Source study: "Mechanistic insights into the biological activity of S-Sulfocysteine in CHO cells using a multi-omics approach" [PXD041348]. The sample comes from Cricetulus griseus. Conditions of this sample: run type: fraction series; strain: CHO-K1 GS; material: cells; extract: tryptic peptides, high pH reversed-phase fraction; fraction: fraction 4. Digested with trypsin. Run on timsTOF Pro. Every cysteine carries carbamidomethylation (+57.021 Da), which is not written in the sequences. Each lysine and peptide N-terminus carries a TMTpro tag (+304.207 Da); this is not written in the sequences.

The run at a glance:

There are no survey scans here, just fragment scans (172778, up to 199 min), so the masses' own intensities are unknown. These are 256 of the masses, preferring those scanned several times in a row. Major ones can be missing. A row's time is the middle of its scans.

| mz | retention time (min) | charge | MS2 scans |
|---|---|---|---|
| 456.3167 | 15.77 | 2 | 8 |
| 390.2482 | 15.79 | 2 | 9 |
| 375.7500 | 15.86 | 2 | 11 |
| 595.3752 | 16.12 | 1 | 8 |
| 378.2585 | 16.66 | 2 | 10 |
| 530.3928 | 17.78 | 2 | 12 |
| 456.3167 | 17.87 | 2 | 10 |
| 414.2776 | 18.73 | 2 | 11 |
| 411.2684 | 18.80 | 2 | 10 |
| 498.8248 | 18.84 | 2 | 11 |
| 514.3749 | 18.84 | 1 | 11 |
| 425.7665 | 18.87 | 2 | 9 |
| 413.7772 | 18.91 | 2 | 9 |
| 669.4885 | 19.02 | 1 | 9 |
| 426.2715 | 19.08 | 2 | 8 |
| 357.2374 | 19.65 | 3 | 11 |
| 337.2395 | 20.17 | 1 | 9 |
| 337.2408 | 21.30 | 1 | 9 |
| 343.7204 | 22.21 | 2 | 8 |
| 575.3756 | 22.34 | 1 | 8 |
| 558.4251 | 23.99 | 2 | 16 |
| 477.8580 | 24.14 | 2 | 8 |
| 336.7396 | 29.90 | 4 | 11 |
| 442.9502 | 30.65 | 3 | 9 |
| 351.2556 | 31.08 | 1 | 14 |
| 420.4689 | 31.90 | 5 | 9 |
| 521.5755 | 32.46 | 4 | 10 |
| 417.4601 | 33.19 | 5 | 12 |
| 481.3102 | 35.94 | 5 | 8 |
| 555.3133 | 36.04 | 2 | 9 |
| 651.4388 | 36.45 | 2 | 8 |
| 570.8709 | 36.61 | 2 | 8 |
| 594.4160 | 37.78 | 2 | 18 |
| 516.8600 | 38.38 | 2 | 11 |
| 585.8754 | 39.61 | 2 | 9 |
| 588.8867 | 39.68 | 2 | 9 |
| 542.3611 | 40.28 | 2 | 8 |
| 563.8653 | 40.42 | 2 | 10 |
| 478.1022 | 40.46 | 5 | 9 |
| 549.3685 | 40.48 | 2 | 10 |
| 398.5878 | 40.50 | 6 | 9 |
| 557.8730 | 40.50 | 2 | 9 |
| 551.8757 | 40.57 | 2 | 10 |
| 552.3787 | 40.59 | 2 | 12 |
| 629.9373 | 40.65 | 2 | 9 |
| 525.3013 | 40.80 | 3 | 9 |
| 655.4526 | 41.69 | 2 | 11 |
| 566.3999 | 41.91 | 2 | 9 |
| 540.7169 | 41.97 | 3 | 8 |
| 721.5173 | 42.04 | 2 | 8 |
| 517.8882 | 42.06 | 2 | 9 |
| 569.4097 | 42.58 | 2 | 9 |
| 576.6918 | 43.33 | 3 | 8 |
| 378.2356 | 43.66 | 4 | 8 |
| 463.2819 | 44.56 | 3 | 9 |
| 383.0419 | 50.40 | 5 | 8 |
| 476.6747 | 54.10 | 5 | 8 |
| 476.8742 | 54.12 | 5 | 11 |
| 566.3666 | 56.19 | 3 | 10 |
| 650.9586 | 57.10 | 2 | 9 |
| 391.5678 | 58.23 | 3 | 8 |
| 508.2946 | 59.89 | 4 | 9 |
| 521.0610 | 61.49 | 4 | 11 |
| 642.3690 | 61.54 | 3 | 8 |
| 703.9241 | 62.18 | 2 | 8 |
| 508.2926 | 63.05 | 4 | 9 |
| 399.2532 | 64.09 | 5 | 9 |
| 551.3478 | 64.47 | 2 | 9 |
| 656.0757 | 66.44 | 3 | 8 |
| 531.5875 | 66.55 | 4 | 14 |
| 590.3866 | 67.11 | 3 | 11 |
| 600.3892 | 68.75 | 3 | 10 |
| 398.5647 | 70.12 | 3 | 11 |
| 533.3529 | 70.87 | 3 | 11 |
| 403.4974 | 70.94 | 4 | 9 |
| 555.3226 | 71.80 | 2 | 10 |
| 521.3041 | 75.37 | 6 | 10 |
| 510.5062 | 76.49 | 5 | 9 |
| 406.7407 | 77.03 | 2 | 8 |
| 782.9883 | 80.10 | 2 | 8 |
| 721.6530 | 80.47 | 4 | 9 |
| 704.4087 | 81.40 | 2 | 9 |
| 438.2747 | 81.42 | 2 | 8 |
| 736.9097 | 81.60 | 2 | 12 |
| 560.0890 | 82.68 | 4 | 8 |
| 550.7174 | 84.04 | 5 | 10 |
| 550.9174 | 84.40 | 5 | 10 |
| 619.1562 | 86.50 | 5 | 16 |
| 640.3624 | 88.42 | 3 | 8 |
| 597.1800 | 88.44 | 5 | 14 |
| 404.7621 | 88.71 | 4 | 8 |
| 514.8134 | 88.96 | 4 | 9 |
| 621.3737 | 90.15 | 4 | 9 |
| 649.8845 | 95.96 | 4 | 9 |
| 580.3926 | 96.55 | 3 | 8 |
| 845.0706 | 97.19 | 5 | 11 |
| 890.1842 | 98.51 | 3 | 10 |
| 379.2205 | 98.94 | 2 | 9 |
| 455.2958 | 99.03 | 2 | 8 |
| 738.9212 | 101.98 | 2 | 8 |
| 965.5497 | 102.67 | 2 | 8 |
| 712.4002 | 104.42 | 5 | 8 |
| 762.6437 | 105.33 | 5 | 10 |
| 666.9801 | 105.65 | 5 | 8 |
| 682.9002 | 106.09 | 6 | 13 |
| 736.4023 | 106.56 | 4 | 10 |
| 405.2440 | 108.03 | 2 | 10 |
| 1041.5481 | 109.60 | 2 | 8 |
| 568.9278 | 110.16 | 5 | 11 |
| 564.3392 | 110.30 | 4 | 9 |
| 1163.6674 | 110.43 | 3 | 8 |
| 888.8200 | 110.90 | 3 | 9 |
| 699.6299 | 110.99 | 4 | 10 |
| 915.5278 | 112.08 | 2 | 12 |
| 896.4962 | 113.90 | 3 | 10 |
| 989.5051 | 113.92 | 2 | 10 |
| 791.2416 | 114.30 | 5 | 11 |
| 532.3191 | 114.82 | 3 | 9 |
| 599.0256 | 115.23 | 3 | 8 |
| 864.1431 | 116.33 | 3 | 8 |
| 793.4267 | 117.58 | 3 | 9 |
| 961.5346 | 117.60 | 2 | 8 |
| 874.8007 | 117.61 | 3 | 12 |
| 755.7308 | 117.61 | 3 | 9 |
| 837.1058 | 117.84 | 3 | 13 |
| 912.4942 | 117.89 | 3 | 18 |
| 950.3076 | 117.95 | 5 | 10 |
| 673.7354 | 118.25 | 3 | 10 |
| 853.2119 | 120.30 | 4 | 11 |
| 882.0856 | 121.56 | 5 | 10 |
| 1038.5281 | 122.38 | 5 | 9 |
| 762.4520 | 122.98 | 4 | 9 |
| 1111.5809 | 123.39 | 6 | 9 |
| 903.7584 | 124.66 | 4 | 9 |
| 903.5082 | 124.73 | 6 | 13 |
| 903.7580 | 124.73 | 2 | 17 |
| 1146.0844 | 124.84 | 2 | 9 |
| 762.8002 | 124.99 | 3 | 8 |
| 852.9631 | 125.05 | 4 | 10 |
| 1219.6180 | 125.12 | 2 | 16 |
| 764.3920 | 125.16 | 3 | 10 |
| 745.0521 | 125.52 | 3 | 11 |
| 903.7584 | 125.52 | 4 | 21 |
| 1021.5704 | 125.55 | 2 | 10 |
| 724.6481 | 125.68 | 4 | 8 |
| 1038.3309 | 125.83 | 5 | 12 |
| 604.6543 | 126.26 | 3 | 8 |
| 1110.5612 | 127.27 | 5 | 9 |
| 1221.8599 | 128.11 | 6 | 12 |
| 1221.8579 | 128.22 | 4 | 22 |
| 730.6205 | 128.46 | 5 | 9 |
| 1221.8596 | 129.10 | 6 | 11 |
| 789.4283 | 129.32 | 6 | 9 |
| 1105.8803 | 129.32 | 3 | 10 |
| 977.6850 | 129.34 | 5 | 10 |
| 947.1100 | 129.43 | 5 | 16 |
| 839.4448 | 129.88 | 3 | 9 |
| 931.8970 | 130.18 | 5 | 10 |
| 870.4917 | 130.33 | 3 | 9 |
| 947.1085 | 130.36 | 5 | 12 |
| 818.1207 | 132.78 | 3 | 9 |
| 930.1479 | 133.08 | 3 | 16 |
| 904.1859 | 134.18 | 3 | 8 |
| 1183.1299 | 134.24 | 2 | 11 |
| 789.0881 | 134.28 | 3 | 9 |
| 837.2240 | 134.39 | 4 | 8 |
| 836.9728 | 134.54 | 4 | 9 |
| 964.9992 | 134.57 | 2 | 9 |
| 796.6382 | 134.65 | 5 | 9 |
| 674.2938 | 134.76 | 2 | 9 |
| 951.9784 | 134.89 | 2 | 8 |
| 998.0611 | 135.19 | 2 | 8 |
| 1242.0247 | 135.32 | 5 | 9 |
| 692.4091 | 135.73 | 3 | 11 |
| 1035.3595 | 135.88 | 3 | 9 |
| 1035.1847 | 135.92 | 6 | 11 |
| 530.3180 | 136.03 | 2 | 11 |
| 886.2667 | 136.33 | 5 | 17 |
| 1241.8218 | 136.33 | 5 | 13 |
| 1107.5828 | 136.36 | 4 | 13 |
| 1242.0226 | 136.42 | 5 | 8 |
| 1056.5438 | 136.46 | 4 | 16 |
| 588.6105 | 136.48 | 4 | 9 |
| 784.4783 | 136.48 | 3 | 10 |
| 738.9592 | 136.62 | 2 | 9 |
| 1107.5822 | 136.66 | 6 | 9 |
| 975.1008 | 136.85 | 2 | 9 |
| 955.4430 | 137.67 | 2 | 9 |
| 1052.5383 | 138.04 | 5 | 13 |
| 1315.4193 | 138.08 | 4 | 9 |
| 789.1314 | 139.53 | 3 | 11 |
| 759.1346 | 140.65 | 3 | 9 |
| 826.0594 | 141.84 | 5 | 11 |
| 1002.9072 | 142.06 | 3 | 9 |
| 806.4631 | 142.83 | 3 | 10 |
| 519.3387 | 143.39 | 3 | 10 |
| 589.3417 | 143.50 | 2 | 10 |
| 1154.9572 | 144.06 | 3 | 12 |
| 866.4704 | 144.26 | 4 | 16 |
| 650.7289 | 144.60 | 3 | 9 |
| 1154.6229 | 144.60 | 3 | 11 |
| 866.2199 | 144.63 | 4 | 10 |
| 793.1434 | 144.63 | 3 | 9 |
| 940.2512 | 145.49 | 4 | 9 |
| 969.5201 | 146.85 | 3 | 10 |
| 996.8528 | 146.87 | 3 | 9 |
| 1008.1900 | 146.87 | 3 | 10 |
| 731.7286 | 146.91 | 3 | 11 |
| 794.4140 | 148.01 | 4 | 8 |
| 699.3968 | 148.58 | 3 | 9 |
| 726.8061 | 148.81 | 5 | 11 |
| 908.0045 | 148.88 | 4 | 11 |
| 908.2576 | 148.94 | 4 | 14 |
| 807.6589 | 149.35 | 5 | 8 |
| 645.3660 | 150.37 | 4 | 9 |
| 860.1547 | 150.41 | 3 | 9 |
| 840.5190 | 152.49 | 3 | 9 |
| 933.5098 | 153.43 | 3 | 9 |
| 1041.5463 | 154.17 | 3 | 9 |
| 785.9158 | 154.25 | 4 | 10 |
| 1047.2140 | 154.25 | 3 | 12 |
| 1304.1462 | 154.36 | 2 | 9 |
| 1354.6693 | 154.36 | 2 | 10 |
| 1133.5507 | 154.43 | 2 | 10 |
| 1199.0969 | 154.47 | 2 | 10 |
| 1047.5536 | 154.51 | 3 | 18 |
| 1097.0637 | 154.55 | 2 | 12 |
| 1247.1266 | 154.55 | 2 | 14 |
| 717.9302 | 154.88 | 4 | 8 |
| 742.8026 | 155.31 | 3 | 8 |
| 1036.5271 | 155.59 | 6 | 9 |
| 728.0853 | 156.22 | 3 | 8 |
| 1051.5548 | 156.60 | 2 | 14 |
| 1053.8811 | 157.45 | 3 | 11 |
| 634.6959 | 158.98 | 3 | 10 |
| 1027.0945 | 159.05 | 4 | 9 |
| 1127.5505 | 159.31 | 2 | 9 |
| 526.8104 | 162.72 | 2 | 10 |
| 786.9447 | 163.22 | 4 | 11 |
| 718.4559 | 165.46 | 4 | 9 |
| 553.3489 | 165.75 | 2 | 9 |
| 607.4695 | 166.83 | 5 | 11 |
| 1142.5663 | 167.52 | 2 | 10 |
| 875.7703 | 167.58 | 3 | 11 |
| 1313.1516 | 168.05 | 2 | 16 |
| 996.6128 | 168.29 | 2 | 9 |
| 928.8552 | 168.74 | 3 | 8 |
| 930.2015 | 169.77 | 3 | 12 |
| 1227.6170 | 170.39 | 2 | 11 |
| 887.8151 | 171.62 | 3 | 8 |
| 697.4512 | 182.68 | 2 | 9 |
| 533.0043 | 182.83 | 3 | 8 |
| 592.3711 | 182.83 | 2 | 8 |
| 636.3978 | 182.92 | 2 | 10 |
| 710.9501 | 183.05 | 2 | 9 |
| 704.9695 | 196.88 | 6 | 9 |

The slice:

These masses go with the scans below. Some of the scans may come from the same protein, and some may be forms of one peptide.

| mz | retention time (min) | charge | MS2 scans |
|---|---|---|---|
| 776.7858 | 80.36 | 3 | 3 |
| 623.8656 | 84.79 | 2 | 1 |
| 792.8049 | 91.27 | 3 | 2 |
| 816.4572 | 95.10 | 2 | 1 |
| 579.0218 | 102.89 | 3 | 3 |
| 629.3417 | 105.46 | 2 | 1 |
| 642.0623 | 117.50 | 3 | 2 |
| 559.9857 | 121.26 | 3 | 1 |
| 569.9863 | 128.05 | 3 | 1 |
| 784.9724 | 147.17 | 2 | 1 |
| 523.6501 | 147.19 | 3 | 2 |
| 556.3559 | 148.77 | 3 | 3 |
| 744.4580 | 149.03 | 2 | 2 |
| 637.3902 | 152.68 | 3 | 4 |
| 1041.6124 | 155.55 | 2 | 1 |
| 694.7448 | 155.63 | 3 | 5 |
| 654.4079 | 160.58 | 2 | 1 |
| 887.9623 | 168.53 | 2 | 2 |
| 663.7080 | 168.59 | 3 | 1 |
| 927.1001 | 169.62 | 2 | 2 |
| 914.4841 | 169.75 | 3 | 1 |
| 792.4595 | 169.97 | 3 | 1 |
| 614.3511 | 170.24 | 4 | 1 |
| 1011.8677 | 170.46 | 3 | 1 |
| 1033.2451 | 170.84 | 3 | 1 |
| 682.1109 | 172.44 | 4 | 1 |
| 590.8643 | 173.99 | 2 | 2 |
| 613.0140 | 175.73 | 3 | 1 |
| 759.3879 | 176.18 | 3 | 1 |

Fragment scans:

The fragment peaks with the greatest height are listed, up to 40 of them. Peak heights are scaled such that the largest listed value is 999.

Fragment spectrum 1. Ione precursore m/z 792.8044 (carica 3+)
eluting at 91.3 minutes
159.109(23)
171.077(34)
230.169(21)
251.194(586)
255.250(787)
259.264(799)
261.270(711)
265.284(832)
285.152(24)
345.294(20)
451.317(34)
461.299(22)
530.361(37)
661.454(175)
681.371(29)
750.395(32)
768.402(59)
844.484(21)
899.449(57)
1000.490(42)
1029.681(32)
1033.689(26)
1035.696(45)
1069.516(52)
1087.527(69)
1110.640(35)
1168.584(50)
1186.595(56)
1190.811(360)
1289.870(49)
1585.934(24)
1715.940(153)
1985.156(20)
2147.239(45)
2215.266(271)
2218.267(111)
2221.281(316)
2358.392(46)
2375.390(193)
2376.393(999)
Possible peptides: {"SSTTSMTSVPKPLK": 0.99}
Identified fragments:
- precursor, 2376.393
- y5, 1190.811
- y3, 661.454
- b11, 1715.940
- b8, 1087.527
- b5, 768.402
- b6, 899.449
- b9, 1186.595
- b8-H2O, 1069.516
- b9-H2O, 1168.584
- y6, 1289.870
- b7, 1000.490
- y1, 451.317
- b5-H2O, 750.395
- b4, 681.371
- y13, 1985.156

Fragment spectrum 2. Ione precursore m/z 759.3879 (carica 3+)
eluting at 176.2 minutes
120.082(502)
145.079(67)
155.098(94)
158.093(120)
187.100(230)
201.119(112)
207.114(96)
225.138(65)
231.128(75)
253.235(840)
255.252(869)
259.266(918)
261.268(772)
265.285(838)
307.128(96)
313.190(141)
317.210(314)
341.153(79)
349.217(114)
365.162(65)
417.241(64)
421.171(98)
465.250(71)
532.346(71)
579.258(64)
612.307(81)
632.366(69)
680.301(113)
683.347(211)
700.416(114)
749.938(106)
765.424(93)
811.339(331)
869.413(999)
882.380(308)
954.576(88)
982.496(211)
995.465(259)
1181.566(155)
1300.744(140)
Possible peptides: {"CFAADIISVLAMTMSGER": 0.99}
Identified fragments:
- b5, 869.413
- imm. F, 120.082
- y7, 811.339
- y8, 882.380
- y9, 995.465
- b3, 683.347
- b6, 982.496
- y11, 1181.566
- y1-NH3, 158.093
- y6, 680.301
- b2, 612.307
- b1, 465.250
- y5, 579.258

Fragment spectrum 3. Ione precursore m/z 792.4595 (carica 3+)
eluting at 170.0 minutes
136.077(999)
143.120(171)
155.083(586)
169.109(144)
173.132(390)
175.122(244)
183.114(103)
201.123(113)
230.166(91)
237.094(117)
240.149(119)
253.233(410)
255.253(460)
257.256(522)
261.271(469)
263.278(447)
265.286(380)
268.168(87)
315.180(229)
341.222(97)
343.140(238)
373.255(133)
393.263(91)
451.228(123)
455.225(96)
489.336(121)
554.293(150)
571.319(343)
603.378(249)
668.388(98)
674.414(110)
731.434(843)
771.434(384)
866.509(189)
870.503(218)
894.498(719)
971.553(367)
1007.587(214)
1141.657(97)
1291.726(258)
Possible peptides: {"ALNAGYILNGLTVSIPGLER": 0.99}
Identified fragments:
- imm. Y, 136.077
- b5, 731.434
- b6, 894.498
- int. PG, 155.083
- y7, 771.434
- y9, 971.553
- y5, 571.319
- b10, 1291.726
- b3, 603.378
- y8, 870.503
- b7, 1007.587
- a6, 866.509
- y5-NH3, 554.293
- b2, 489.336
- int. TV, 201.123
- b4, 674.414
- int. TV-H2O, 183.114
- y11, 1141.657

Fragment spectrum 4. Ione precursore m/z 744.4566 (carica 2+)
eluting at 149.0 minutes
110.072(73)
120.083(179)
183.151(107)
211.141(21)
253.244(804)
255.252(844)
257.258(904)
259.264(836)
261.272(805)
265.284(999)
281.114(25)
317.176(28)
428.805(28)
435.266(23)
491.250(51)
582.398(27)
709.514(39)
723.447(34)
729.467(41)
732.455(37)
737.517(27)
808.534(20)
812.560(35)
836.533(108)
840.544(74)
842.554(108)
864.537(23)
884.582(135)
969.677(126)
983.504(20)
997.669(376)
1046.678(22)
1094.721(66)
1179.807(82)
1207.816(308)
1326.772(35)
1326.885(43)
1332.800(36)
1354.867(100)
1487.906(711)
Possible peptides: {"KFLPLFD": 0.99}
Identified fragments:
- precursor, 1487.906
- b3, 997.669
- b5, 1207.816
- imm. F, 120.083
- b2, 884.582
- a3, 969.677
- b6, 1354.867
- a5, 1179.807
- b4, 1094.721
- y4, 491.250
- a6, 1326.885
- a1, 709.514
- b1, 737.517
- y2, 281.114

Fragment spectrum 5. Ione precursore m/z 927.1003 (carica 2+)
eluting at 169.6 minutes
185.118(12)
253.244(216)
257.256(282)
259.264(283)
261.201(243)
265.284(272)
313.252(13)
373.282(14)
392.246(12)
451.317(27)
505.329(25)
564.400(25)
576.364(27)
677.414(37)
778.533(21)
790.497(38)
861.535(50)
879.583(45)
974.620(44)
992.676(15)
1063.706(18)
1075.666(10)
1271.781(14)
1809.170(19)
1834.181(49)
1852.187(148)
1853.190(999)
Possible peptides: {"SIATLAITTLLK": 0.90}
Identified fragments:
- precursor, 1853.190
- b6, 861.535
- y5, 879.583
- b7, 974.620
- b5, 790.497
- b4, 677.414
- y1, 451.317
- b3, 576.364
- y2, 564.400
- b2, 505.329
- y4, 778.533
- y7, 1063.706
- b10-H2O, 1271.781
- b1, 392.246
- b8, 1075.666

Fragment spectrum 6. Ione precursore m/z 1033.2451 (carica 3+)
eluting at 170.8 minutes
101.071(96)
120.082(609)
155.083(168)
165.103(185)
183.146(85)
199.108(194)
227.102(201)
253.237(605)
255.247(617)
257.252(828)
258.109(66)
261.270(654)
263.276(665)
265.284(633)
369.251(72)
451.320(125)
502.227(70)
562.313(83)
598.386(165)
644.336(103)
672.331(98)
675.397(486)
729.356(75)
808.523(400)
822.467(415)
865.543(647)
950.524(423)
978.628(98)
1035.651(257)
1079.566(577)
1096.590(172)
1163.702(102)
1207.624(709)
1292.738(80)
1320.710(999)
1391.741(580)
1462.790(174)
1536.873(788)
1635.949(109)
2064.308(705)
Possible peptides: {"QEIFQEQLAAVPEFQGLGPLFK": 0.99}
Identified fragments:
- b8, 1320.710
- y11, 1536.873
- b7, 1207.624
- y5, 865.543
- imm. F, 120.082
- b9, 1391.741
- b6, 1079.566
- b3, 675.397
- b5, 950.524
- b4, 822.467
- y4, 808.523
- y7, 1035.651
- int. PE, 227.102
- int. PE-CO, 199.108
- b10, 1462.790
- int. GP, 155.083
- y2, 598.386
- y1, 451.320
- y12, 1635.949
- y8, 1163.702
- y6, 978.628
- int. PEFQGL, 672.331
- imm. Q, 101.071
- b2, 562.313
- int. PEFQ, 502.227
- int. QE, 258.109

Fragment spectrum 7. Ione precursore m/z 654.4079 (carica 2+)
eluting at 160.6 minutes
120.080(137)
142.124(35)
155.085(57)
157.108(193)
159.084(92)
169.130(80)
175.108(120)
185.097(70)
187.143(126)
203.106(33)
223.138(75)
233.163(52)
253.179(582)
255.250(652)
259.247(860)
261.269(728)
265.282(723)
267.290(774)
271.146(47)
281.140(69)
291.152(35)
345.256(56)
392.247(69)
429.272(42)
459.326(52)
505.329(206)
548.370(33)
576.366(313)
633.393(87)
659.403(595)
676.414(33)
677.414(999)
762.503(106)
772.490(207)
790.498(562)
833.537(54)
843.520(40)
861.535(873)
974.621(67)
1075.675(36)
Compared with scan 5, the neutral mass is about 545.38 Da lighter. The peaks in common include that scan's b1, b2, b3, b4, b5, b6, b7 and b8.
Possible peptides: {"SIATLAITTL": 0.99}
Identified fragments:
- b4, 677.414
- b6, 861.535
- b4-H2O, 659.403
- b5, 790.498
- b3, 576.366
- b5-H2O, 772.490
- b2, 505.329
- a5, 762.503
- b1, 392.247
- b7, 974.621
- a6, 833.537
- y4-H2O, 429.272
- b6-H2O, 843.520
- b8, 1075.675
- a3, 548.370

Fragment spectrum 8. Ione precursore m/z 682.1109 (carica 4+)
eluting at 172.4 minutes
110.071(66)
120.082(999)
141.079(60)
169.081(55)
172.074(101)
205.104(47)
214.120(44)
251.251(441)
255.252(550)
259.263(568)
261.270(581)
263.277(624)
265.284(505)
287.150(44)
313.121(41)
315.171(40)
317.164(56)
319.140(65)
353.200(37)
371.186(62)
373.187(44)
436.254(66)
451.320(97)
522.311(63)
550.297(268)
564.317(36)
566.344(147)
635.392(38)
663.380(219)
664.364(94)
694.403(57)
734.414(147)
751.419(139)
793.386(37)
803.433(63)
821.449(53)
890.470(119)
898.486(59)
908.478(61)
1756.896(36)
Possible peptides: {"MNLASSFVNGFVNAAFGQDK": 0.99}
Identified fragments:
- imm. F, 120.082
- b2, 550.297
- b3, 663.380
- b4, 734.414
- y2, 566.344
- y4, 751.419
- b6-H2O, 890.470
- y1, 451.320
- b1, 436.254
- int. NGF, 319.140
- b5-H2O, 803.433
- b6, 908.478
- y5, 898.486
- y3, 694.403
- b5, 821.449
- a3, 635.392
- b14, 1756.896

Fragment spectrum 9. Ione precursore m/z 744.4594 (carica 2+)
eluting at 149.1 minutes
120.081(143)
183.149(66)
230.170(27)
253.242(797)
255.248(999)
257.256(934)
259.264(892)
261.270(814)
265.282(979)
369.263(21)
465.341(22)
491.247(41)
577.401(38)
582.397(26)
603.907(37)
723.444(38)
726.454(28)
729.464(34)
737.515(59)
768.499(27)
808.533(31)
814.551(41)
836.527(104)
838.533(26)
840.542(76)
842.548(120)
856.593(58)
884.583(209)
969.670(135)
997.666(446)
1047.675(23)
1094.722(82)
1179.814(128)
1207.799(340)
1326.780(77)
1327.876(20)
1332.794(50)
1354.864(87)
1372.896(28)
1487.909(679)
The same precursor as scan 4 and at about the same time. Shared peaks include that scan's b1, b2, b3, b4, b5, b6 and y4.
Possible peptides: {"KFLPLFD": 0.99}
Identified fragments:
- precursor, 1487.909
- b3, 997.666
- b5, 1207.799
- b2, 884.583
- imm. F, 120.081
- a3, 969.670
- a5, 1179.814
- b6, 1354.864
- b4, 1094.722
- b1, 737.515
- a2, 856.593
- y4, 491.247

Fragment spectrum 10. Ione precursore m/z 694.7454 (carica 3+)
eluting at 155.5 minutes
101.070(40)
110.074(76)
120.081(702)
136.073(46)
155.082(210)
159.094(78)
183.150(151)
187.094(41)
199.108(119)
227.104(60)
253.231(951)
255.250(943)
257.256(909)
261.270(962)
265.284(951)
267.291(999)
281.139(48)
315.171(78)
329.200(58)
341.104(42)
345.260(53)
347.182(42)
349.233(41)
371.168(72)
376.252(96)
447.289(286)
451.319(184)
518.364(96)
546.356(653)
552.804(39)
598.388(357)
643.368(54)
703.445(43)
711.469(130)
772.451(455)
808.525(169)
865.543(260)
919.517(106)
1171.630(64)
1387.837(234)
Compared with scan 6, the neutral mass is about 1015.50 Da lighter. Recurring here: that scan's y1, y2, y4 and y5. Shifted by that mass: scan 6's b9 to 376.252 (b1 here), b10 to 447.289 (b2 here).
Possible peptides: {"AAVPEFQGLGPLFK": 0.99}
Identified fragments:
- imm. F, 120.081
- b3, 546.356
- b5, 772.451
- y2, 598.388
- b2, 447.289
- y5, 865.543
- y1, 451.319
- y4, 808.525
- y3, 711.469
- b6, 919.517
- a3, 518.364
- b1, 376.252
- imm. Q, 101.070

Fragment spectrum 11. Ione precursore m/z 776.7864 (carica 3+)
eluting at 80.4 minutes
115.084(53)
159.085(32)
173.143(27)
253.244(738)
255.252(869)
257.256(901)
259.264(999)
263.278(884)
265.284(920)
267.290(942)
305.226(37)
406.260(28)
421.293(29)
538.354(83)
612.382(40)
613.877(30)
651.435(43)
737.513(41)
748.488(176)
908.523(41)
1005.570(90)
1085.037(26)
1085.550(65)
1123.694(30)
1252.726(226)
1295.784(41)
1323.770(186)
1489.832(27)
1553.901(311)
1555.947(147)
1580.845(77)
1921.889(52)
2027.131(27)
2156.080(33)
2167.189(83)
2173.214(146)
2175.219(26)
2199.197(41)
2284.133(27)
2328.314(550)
Possible peptides: {"KPTSTEAPCPLSK": 0.90}
Identified fragments:
- b6, 1252.726
- b7, 1323.770
- y4, 748.488
- y6, 1005.570
- y2, 538.354
- b9, 1580.845
- y3, 651.435
- y5, 908.523
- b1, 737.513
- a7, 1295.784
- b5, 1123.694

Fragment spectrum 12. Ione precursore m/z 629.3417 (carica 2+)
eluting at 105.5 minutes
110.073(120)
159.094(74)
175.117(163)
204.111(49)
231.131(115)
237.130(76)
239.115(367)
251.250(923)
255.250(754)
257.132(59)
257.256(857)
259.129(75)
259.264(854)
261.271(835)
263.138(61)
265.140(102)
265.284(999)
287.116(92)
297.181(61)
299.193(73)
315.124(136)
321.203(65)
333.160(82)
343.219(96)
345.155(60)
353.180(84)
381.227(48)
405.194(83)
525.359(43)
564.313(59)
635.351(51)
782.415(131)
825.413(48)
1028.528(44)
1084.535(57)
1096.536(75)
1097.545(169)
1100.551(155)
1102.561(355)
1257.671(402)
Possible peptides: {"QMAFMLGR": 0.90}
Identified fragments:
- precursor, 1257.671
- y1, 175.117
- b4, 782.415
- b2, 564.313
- b3, 635.351
- y7, 825.413

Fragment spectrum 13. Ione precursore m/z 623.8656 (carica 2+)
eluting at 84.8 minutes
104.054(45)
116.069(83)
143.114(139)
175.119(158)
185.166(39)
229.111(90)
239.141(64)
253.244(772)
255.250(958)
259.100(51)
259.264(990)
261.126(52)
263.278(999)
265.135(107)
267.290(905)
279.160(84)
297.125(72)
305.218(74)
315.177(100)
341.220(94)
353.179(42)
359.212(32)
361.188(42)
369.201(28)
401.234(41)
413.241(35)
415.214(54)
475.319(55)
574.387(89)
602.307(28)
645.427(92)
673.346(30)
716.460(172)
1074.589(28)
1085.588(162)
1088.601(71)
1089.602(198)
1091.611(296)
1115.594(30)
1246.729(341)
Possible peptides: {"GLVAAMQPR": 0.75}
Identified fragments:
- precursor, 1246.729
- b5, 716.460
- y1, 175.119
- b4, 645.427
- b3, 574.387
- b2, 475.319
- imm. M, 104.054
- y6, 673.346
- y5, 602.307

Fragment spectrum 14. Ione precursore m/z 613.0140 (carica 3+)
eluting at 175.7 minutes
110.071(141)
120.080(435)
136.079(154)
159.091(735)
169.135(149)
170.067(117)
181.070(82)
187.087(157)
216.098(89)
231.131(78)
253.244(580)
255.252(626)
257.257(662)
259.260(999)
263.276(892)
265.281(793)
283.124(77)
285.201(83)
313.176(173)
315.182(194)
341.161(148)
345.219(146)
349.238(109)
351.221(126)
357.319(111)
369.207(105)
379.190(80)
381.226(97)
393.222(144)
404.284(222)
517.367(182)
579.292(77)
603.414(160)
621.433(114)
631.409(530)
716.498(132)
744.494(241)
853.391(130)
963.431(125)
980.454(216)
Possible peptides: {"VLNLIQSWADAFR": 0.99}
Identified fragments:
- imm. W, 159.091
- b3, 631.409
- imm. F, 120.080
- b4, 744.494
- b1, 404.284
- y8, 980.454
- b2, 517.367
- a3, 603.414
- y3, 393.222
- a4, 716.498
- y8-NH3, 963.431
- y5, 579.292

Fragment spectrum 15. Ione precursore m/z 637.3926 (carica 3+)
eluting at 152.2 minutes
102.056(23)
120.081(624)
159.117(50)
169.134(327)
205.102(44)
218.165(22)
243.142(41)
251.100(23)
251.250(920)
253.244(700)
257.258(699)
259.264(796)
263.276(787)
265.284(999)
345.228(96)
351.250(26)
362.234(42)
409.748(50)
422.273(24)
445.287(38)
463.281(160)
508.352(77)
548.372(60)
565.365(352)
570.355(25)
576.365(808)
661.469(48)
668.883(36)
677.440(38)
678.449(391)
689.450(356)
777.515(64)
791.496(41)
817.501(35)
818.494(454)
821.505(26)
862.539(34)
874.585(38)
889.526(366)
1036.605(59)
Possible peptides: {"GTLIEAFPVLGGK": 0.99}
Identified fragments:
- b3, 576.365
- imm. F, 120.081
- b5, 818.494
- y4, 678.449
- b6, 889.526
- b4, 689.450
- y3, 565.365
- b2, 463.281
- y5, 777.515
- a3, 548.372
- b7, 1036.605
- b1, 362.234
- y6, 874.585
- imm. E, 102.056

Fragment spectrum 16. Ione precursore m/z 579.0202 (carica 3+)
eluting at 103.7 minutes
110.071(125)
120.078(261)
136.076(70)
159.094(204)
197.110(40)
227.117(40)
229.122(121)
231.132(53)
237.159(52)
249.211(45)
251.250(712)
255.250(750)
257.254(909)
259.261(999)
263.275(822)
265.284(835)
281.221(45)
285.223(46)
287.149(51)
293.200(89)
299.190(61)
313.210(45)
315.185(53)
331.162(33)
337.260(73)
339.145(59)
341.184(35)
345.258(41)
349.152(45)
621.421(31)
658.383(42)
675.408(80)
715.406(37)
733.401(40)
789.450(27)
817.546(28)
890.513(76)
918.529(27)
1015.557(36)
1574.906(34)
Possible peptides: {"RVDGWPVGLK": 0.90}
Identified fragments:
- imm. W, 159.094
- b3, 675.408
- b3-NH3, 658.383
- b4-NH3, 715.406
- b6, 1015.557
- y3, 621.421
- y5, 817.546

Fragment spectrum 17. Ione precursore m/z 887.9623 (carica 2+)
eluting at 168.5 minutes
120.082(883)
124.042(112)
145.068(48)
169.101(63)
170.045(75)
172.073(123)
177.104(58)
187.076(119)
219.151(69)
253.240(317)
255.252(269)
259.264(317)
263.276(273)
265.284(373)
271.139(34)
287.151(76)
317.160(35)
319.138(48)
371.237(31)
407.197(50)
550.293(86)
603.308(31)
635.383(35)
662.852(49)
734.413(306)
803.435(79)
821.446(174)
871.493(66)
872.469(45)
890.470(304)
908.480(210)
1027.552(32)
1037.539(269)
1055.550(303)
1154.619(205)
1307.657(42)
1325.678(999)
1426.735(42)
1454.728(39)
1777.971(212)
Compared with scan 8, this peptide measures about 950.50 Da lighter. Recurring here: that scan's b2, b4, b5 and b6.
Possible peptides: {"MNLASSFVNGFVNA": 0.99}
Identified fragments:
- b10, 1325.678
- imm. F, 120.082
- b4, 734.413
- b6-H2O, 890.470
- b7, 1055.550
- b7-H2O, 1037.539
- b6, 908.480
- b8, 1154.619
- b5, 821.446
- b2, 550.293
- b5-H2O, 803.435
- int. NGF, 319.138
- b10-H2O, 1307.657
- b11-H2O, 1454.728
- a3, 635.383
- int. VNG, 271.139
- a7, 1027.552

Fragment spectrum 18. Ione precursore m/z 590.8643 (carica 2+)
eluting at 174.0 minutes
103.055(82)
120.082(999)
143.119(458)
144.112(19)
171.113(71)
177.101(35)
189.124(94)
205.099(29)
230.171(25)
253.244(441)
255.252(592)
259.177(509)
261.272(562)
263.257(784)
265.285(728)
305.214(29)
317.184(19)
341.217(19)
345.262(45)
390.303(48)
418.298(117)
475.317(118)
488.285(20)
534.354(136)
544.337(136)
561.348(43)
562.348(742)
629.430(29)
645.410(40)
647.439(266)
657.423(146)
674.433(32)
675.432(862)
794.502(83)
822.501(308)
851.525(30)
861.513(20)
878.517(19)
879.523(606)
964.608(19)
Possible peptides: {"LGSIFGLGL": 0.99}
Identified fragments:
- imm. F, 120.082
- b4, 675.432
- b3, 562.348
- b6, 879.523
- b5, 822.501
- a4, 647.439
- b4-H2O, 657.423
- b3-H2O, 544.337
- a3, 534.354
- b2, 475.317
- b1, 418.298
- y2, 189.124
- a5, 794.502
- y2-H2O, 171.113
- a1, 390.303
- a6, 851.525
- tag ion, 305.214
- b6-H2O, 861.513
- y4-H2O, 341.217

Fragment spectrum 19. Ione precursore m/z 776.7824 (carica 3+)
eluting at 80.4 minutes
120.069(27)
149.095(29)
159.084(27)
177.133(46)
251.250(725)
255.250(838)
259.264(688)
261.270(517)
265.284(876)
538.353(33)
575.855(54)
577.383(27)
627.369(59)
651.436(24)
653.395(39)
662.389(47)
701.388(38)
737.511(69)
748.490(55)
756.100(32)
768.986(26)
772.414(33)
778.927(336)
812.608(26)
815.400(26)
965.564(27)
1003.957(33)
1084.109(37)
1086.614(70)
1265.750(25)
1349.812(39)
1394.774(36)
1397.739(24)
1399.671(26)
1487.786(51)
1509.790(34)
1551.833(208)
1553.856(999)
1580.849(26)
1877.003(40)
Same precursor as scan 11 and at about the same time. Recurring here: that scan's b1, b9, y2, y3 and y4.
Possible peptides: {"KPTSTEAPCPLSK": 0.90}
Identified fragments:
- b1, 737.511
- y4, 748.490
- b7^2+, 662.389
- b7-H2O^2+, 653.395
- y2, 538.353
- b9, 1580.849
- y3, 651.436

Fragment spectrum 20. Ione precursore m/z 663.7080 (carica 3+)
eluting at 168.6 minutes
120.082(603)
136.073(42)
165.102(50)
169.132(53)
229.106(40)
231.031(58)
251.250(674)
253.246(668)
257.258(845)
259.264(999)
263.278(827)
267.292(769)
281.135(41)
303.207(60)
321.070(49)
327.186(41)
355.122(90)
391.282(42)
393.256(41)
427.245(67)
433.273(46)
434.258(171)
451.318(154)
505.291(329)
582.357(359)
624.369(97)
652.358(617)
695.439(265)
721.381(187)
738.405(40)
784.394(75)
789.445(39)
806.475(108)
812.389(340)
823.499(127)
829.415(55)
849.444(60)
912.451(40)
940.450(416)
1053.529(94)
Possible peptides: {"EAFCQLLQLMK": 0.99}
Identified fragments:
- b3, 652.358
- imm. F, 120.082
- b5, 940.450
- y2, 582.357
- b4, 812.389
- b2, 505.291
- y3, 695.439
- b1, 434.258
- y1, 451.318
- y4, 823.499
- y4-NH3, 806.475
- a3, 624.369
- b6, 1053.529
- a4, 784.394
- a5, 912.451

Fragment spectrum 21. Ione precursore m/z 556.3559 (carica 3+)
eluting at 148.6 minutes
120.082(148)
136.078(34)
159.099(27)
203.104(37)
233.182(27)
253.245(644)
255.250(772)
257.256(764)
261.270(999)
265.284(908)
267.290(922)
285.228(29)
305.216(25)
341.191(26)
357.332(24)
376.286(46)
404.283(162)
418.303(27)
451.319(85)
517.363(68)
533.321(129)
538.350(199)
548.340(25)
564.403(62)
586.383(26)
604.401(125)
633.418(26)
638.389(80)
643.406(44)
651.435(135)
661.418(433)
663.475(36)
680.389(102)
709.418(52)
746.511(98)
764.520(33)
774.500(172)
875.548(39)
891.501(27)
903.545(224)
Possible peptides: {"VLSGLEILSK": 0.99}
Identified fragments:
- b4, 661.418
- b6, 903.545
- y2, 538.350
- b5, 774.500
- b1, 404.283
- y3, 651.435
- b3, 604.401
- y4-H2O, 746.511
- y1, 451.319
- b2, 517.363
- a1, 376.286
- b4-H2O, 643.406
- y5-H2O, 875.548
- y4, 764.520
- b3-H2O, 586.383
- y3-H2O, 633.418
- tag ion, 305.216

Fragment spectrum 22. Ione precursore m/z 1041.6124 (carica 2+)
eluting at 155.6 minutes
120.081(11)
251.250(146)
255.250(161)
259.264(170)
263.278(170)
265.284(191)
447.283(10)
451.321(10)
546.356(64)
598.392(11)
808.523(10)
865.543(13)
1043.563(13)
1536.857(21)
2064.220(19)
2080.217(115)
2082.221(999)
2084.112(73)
Same neutral mass as scan 10, at another charge and at about the same time. The peaks in common include scan 10's b2, b3, y1, y2, y4 and y5.
Possible peptides: {"AAVPEFQGLGPLFK": 0.90}
Identified fragments:
- precursor, 2082.221
- b3, 546.356
- y11, 1536.857
- y5, 865.543
- imm. F, 120.081
- y2, 598.392
- y4, 808.523
- y1, 451.321
- b2, 447.283

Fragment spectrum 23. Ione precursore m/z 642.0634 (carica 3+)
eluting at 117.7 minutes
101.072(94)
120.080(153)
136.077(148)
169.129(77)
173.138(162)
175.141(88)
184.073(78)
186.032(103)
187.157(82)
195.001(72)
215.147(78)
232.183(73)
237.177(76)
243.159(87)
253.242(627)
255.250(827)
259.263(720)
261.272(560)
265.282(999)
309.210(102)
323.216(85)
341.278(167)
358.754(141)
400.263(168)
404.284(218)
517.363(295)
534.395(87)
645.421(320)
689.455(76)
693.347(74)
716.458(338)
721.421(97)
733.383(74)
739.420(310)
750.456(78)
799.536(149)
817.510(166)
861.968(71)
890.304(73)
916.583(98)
Possible peptides: {"VLQATVVAVGSGSK": 0.99}
Identified fragments:
- b4, 716.458
- b3, 645.421
- y5, 739.420
- b2, 517.363
- b1, 404.284
- b5, 817.510
- b6, 916.583
- y5-H2O, 721.421

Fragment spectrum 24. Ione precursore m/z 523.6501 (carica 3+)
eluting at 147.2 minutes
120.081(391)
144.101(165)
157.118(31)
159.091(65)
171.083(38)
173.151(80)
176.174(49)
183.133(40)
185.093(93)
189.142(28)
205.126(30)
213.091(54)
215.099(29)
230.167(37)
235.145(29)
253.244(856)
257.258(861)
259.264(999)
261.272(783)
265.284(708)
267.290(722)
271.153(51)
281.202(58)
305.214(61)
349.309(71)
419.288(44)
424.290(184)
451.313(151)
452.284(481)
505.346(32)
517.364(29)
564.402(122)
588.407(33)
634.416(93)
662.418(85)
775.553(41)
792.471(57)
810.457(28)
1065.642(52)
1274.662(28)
Possible peptides: {"FPLPDMLK": 0.98}
Identified fragments:
- b1, 452.284
- imm. F, 120.081
- a1, 424.290
- y1, 451.313
- y2, 564.402
- a3, 634.416
- b3, 662.418
- tag ion, 305.214
- y4-H2O, 792.471
- y4, 810.457

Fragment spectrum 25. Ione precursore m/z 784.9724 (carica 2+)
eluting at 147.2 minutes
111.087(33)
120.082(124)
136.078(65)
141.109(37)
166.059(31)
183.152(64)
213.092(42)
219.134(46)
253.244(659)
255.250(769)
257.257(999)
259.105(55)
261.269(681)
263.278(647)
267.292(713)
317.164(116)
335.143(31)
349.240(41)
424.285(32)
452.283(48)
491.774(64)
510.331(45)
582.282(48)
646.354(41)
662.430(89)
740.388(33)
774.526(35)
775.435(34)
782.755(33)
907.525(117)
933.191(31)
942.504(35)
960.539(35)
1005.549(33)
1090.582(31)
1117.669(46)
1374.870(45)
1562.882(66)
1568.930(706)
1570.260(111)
Possible peptides: {"FPLPDMLK": 0.90}
Identified fragments:
- imm. F, 120.082
- y5, 907.525
- b3, 662.430
- b1, 452.283
- y7, 1117.669
- b6, 1005.549
- a1, 424.285

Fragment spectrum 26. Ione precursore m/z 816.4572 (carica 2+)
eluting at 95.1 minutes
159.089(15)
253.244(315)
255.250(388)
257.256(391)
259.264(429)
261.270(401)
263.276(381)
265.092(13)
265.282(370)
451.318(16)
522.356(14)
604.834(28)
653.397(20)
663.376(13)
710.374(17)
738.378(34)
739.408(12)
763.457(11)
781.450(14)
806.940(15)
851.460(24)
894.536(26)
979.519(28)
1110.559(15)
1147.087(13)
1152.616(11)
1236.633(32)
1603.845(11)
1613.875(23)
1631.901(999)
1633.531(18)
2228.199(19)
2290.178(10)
Possible peptides: {"SCSVLQMAK": 0.90}
Identified fragments:
- precursor, 1631.901
- b4, 738.378
- b6, 979.519
- y5, 894.536
- b5, 851.460
- y3, 653.397
- y1, 451.318
- b7, 1110.559
- y2, 522.356
- y4, 781.450

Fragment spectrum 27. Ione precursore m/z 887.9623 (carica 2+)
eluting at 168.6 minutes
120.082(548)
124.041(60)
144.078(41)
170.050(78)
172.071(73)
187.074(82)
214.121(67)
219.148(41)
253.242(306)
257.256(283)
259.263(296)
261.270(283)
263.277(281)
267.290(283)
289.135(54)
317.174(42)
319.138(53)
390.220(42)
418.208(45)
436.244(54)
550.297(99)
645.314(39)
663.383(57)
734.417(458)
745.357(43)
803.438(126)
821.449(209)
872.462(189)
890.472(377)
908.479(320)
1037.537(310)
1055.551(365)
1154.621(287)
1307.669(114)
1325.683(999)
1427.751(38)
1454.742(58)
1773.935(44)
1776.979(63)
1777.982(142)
Same precursor as scan 17 and at about the same time. Recurring here: that scan's b2, b4, b5, b6, b7, b8 and b10.
Possible peptides: {"MNLASSFVNGFVNA": 0.99}
Identified fragments:
- b10, 1325.683
- imm. F, 120.082
- b4, 734.417
- b6-H2O, 890.472
- b7, 1055.551
- b6, 908.479
- b7-H2O, 1037.537
- b8, 1154.621
- b5, 821.449
- b5-H2O, 803.438
- b10-H2O, 1307.669
- b2, 550.297
- y2-NH3, 187.074
- int. NG, 172.071
- b11-H2O, 1454.742
- b3, 663.383
- int. NGF, 319.138
- int. FVNG, 418.208
- int. NG-CO, 144.078

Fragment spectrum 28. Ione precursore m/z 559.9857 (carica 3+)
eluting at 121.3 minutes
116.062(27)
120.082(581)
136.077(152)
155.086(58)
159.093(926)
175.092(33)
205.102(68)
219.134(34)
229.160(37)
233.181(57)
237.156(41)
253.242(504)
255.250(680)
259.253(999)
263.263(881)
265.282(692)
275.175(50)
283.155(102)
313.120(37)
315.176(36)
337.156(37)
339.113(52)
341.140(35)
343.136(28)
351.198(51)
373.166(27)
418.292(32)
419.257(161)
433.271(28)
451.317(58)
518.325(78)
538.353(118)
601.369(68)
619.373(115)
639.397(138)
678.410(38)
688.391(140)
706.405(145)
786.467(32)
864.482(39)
Possible peptides: {"NVTSWFTSK": 0.99}
Identified fragments:
- imm. W, 159.093
- imm. F, 120.082
- b1, 419.257
- b4, 706.405
- b4-H2O, 688.391
- y3, 639.397
- y2, 538.353
- b3, 619.373
- b2, 518.325
- y1, 451.317
- a4, 678.410
- y4, 786.467

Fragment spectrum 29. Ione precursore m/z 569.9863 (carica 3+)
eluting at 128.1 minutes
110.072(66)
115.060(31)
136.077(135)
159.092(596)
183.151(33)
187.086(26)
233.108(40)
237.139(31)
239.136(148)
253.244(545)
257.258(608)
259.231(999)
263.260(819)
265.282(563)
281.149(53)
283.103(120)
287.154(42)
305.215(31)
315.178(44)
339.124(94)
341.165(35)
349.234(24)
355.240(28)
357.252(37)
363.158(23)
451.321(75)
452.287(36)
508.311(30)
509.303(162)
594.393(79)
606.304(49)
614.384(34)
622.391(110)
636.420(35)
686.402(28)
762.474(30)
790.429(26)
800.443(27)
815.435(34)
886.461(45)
Possible peptides: no confident match

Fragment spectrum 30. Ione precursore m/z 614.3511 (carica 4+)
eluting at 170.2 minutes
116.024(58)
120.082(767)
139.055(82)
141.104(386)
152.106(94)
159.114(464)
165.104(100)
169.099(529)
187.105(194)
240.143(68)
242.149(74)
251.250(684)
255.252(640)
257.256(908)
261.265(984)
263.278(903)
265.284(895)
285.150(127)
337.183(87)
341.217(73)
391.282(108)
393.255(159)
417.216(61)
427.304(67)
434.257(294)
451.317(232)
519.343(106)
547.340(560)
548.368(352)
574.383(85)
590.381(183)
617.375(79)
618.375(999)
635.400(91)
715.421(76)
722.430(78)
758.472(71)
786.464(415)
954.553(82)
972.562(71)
Possible peptides: {"ELAPAVSVLQLFCSSPK": 0.99}
Identified fragments:
- b3, 618.375
- imm. F, 120.082
- b2, 547.340
- b5, 786.464
- y2, 548.368
- b1, 434.257
- y1, 451.317
- a3, 590.381
- a2, 519.343
- y3, 635.400
- b7-H2O, 954.553
- y4, 722.430
- b4, 715.421
- int. VLQ, 341.217
- a5, 758.472
- b7, 972.562

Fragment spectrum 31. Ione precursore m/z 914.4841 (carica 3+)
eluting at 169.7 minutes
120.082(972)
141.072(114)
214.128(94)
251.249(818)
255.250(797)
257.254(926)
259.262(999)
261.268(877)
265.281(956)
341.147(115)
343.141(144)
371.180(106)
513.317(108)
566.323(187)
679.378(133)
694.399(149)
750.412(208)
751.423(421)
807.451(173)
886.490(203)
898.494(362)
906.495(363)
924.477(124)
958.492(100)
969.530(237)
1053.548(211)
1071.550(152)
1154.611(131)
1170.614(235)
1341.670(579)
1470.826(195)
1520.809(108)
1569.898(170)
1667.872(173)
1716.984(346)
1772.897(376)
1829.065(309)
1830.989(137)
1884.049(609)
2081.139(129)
Relative to scan 8, this peptide measures about 16.02 Da heavier. The peaks in common include scan 8's y3, y4 and y5. Shifted by that mass: that scan's b4 to 750.412, b6 to 924.477, b14 to 1772.897.
Possible peptides: {"M[+15.9949]NLASSFVNGFVNAAFGQDK": 0.99}
Identified fragments:
- imm. F, 120.082
- b10, 1341.670
- y4, 751.423
- b14, 1772.897
- y5, 898.494
- y6, 969.530
- b8, 1170.614
- b4, 750.412
- b7, 1071.550
- y3, 694.399
- b3, 679.378
- y8, 1154.611
- b6, 924.477

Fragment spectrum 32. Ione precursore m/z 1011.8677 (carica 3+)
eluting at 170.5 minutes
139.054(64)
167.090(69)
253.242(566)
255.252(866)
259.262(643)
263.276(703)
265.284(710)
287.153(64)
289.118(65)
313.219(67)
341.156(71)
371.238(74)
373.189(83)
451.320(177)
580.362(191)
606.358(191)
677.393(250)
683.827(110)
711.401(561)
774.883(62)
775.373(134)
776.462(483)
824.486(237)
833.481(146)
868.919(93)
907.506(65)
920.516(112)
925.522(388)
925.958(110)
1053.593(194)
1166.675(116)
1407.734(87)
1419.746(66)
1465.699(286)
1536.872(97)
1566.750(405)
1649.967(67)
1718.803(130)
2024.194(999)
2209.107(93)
Possible peptides: {"GMIAVGSCNGDVTSTILQTIMEK": 0.99}
Identified fragments:
- y3, 711.401
- b5, 776.462
- b13, 1566.750
- y5, 925.522
- b12, 1465.699
- b4, 677.393
- y4, 824.486
- y6, 1053.593
- b3, 606.358
- y2, 580.362
- y1, 451.320
- b6, 833.481
- y7, 1166.675
- b7, 920.516
- y12-H2O, 1649.967

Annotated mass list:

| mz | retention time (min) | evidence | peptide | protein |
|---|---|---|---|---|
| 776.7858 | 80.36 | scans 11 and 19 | KPTSTEAPCPLSK | Inppl1 |
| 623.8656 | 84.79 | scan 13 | GLVAAMQPR (uncertain) | Psmd2, if the peptide is right |
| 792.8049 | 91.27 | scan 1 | SSTTSMTSVPKPLK | Psmd2 |
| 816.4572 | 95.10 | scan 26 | SCSVLQMAK | Inppl1 |
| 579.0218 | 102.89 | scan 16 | RVDGWPVGLK | Usp28 |
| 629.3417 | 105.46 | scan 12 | QMAFMLGR | Psmd2 |
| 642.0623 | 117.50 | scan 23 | VLQATVVAVGSGSK | 10 kDa heat shock protein, mitochondrial (A0A061ID29) |
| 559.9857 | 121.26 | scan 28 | NVTSWFTSK | Inppl1 |
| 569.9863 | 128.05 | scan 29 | not assigned | - |
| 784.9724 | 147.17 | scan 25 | FPLPDMLK | Usp28 |
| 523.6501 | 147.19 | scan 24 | FPLPDMLK | Usp28 |
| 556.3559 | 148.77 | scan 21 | VLSGLEILSK | Inppl1 |
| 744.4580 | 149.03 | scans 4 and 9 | KFLPLFD | 10 kDa heat shock protein, mitochondrial (A0A061ID29) |
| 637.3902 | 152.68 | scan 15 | GTLIEAFPVLGGK | Tpp2 |
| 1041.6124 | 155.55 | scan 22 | AAVPEFQGLGPLFK | Copg1 |
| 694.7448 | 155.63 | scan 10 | AAVPEFQGLGPLFK | Copg1 |
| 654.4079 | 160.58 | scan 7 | SIATLAITTL | Copg1 |
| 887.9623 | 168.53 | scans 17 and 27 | MNLASSFVNGFVNA | Psmd2 |
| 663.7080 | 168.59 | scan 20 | EAFCQLLQLMK | Inppl1 |
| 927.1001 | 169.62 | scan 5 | SIATLAITTLLK | Copg1 |
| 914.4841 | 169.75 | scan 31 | M[+15.9949]NLASSFVNGFVNAAFGQDK | Psmd2 |
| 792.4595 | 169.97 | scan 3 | ALNAGYILNGLTVSIPGLER | Copg1 |
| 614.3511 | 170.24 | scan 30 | ELAPAVSVLQLFCSSPK | Copg1 |
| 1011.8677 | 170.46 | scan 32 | GMIAVGSCNGDVTSTILQTIMEK | Psmd2 |
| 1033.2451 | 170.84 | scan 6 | QEIFQEQLAAVPEFQGLGPLFK | Copg1 |
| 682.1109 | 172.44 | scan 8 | MNLASSFVNGFVNAAFGQDK | Psmd2 |
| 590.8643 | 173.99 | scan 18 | LGSIFGLGL | Psmd2 |
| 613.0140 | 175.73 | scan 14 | VLNLIQSWADAFR | Tom1 |
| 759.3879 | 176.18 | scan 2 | CFAADIISVLAMTMSGER | Psmd2 |

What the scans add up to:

- Scans 1, 2, 8, 12, 17, 18, 27, 31 and 32: 7 peptides of 26S proteasome non-ATPase regulatory subunit 2 (Psmd2, A0A061IBI6). These scans cover residues 84-97, 120-137, 293-300, 370-389, 479-487 and 523-545 of its 908 residues. Scan 13 may belong here too.
- Scans 3, 5, 6, 7, 10, 22 and 30: 6 peptides of Coatomer subunit gamma (Copg1, G3HID3). These scans cover residues 284-300, 339-350, 541-560 and 610-631 of its 874 residues.
- Scans 4, 9 and 23: 2 peptides of 10 kDa heat shock protein, mitochondrial (H671_2g6480, A0A061ID29). These scans cover residues 25-31 and 58-71 of its 119 residues.
- Scans 11, 19, 20, 21, 26 and 28: 5 peptides of Phosphatidylinositol 3,4,5-trisphosphate 5-phosphatase 2 (Inppl1, A0A061IIA1). These scans cover residues 221-230, 399-409, 438-446, 915-927 and 1117-1125 of its 1253 residues.
- Scans 16, 24 and 25: 2 peptides of Ubiquitin carboxyl-terminal hydrolase 28 (Usp28, A0A9J7JN87). These scans cover residues 156-165 and 440-447 of its 1143 residues.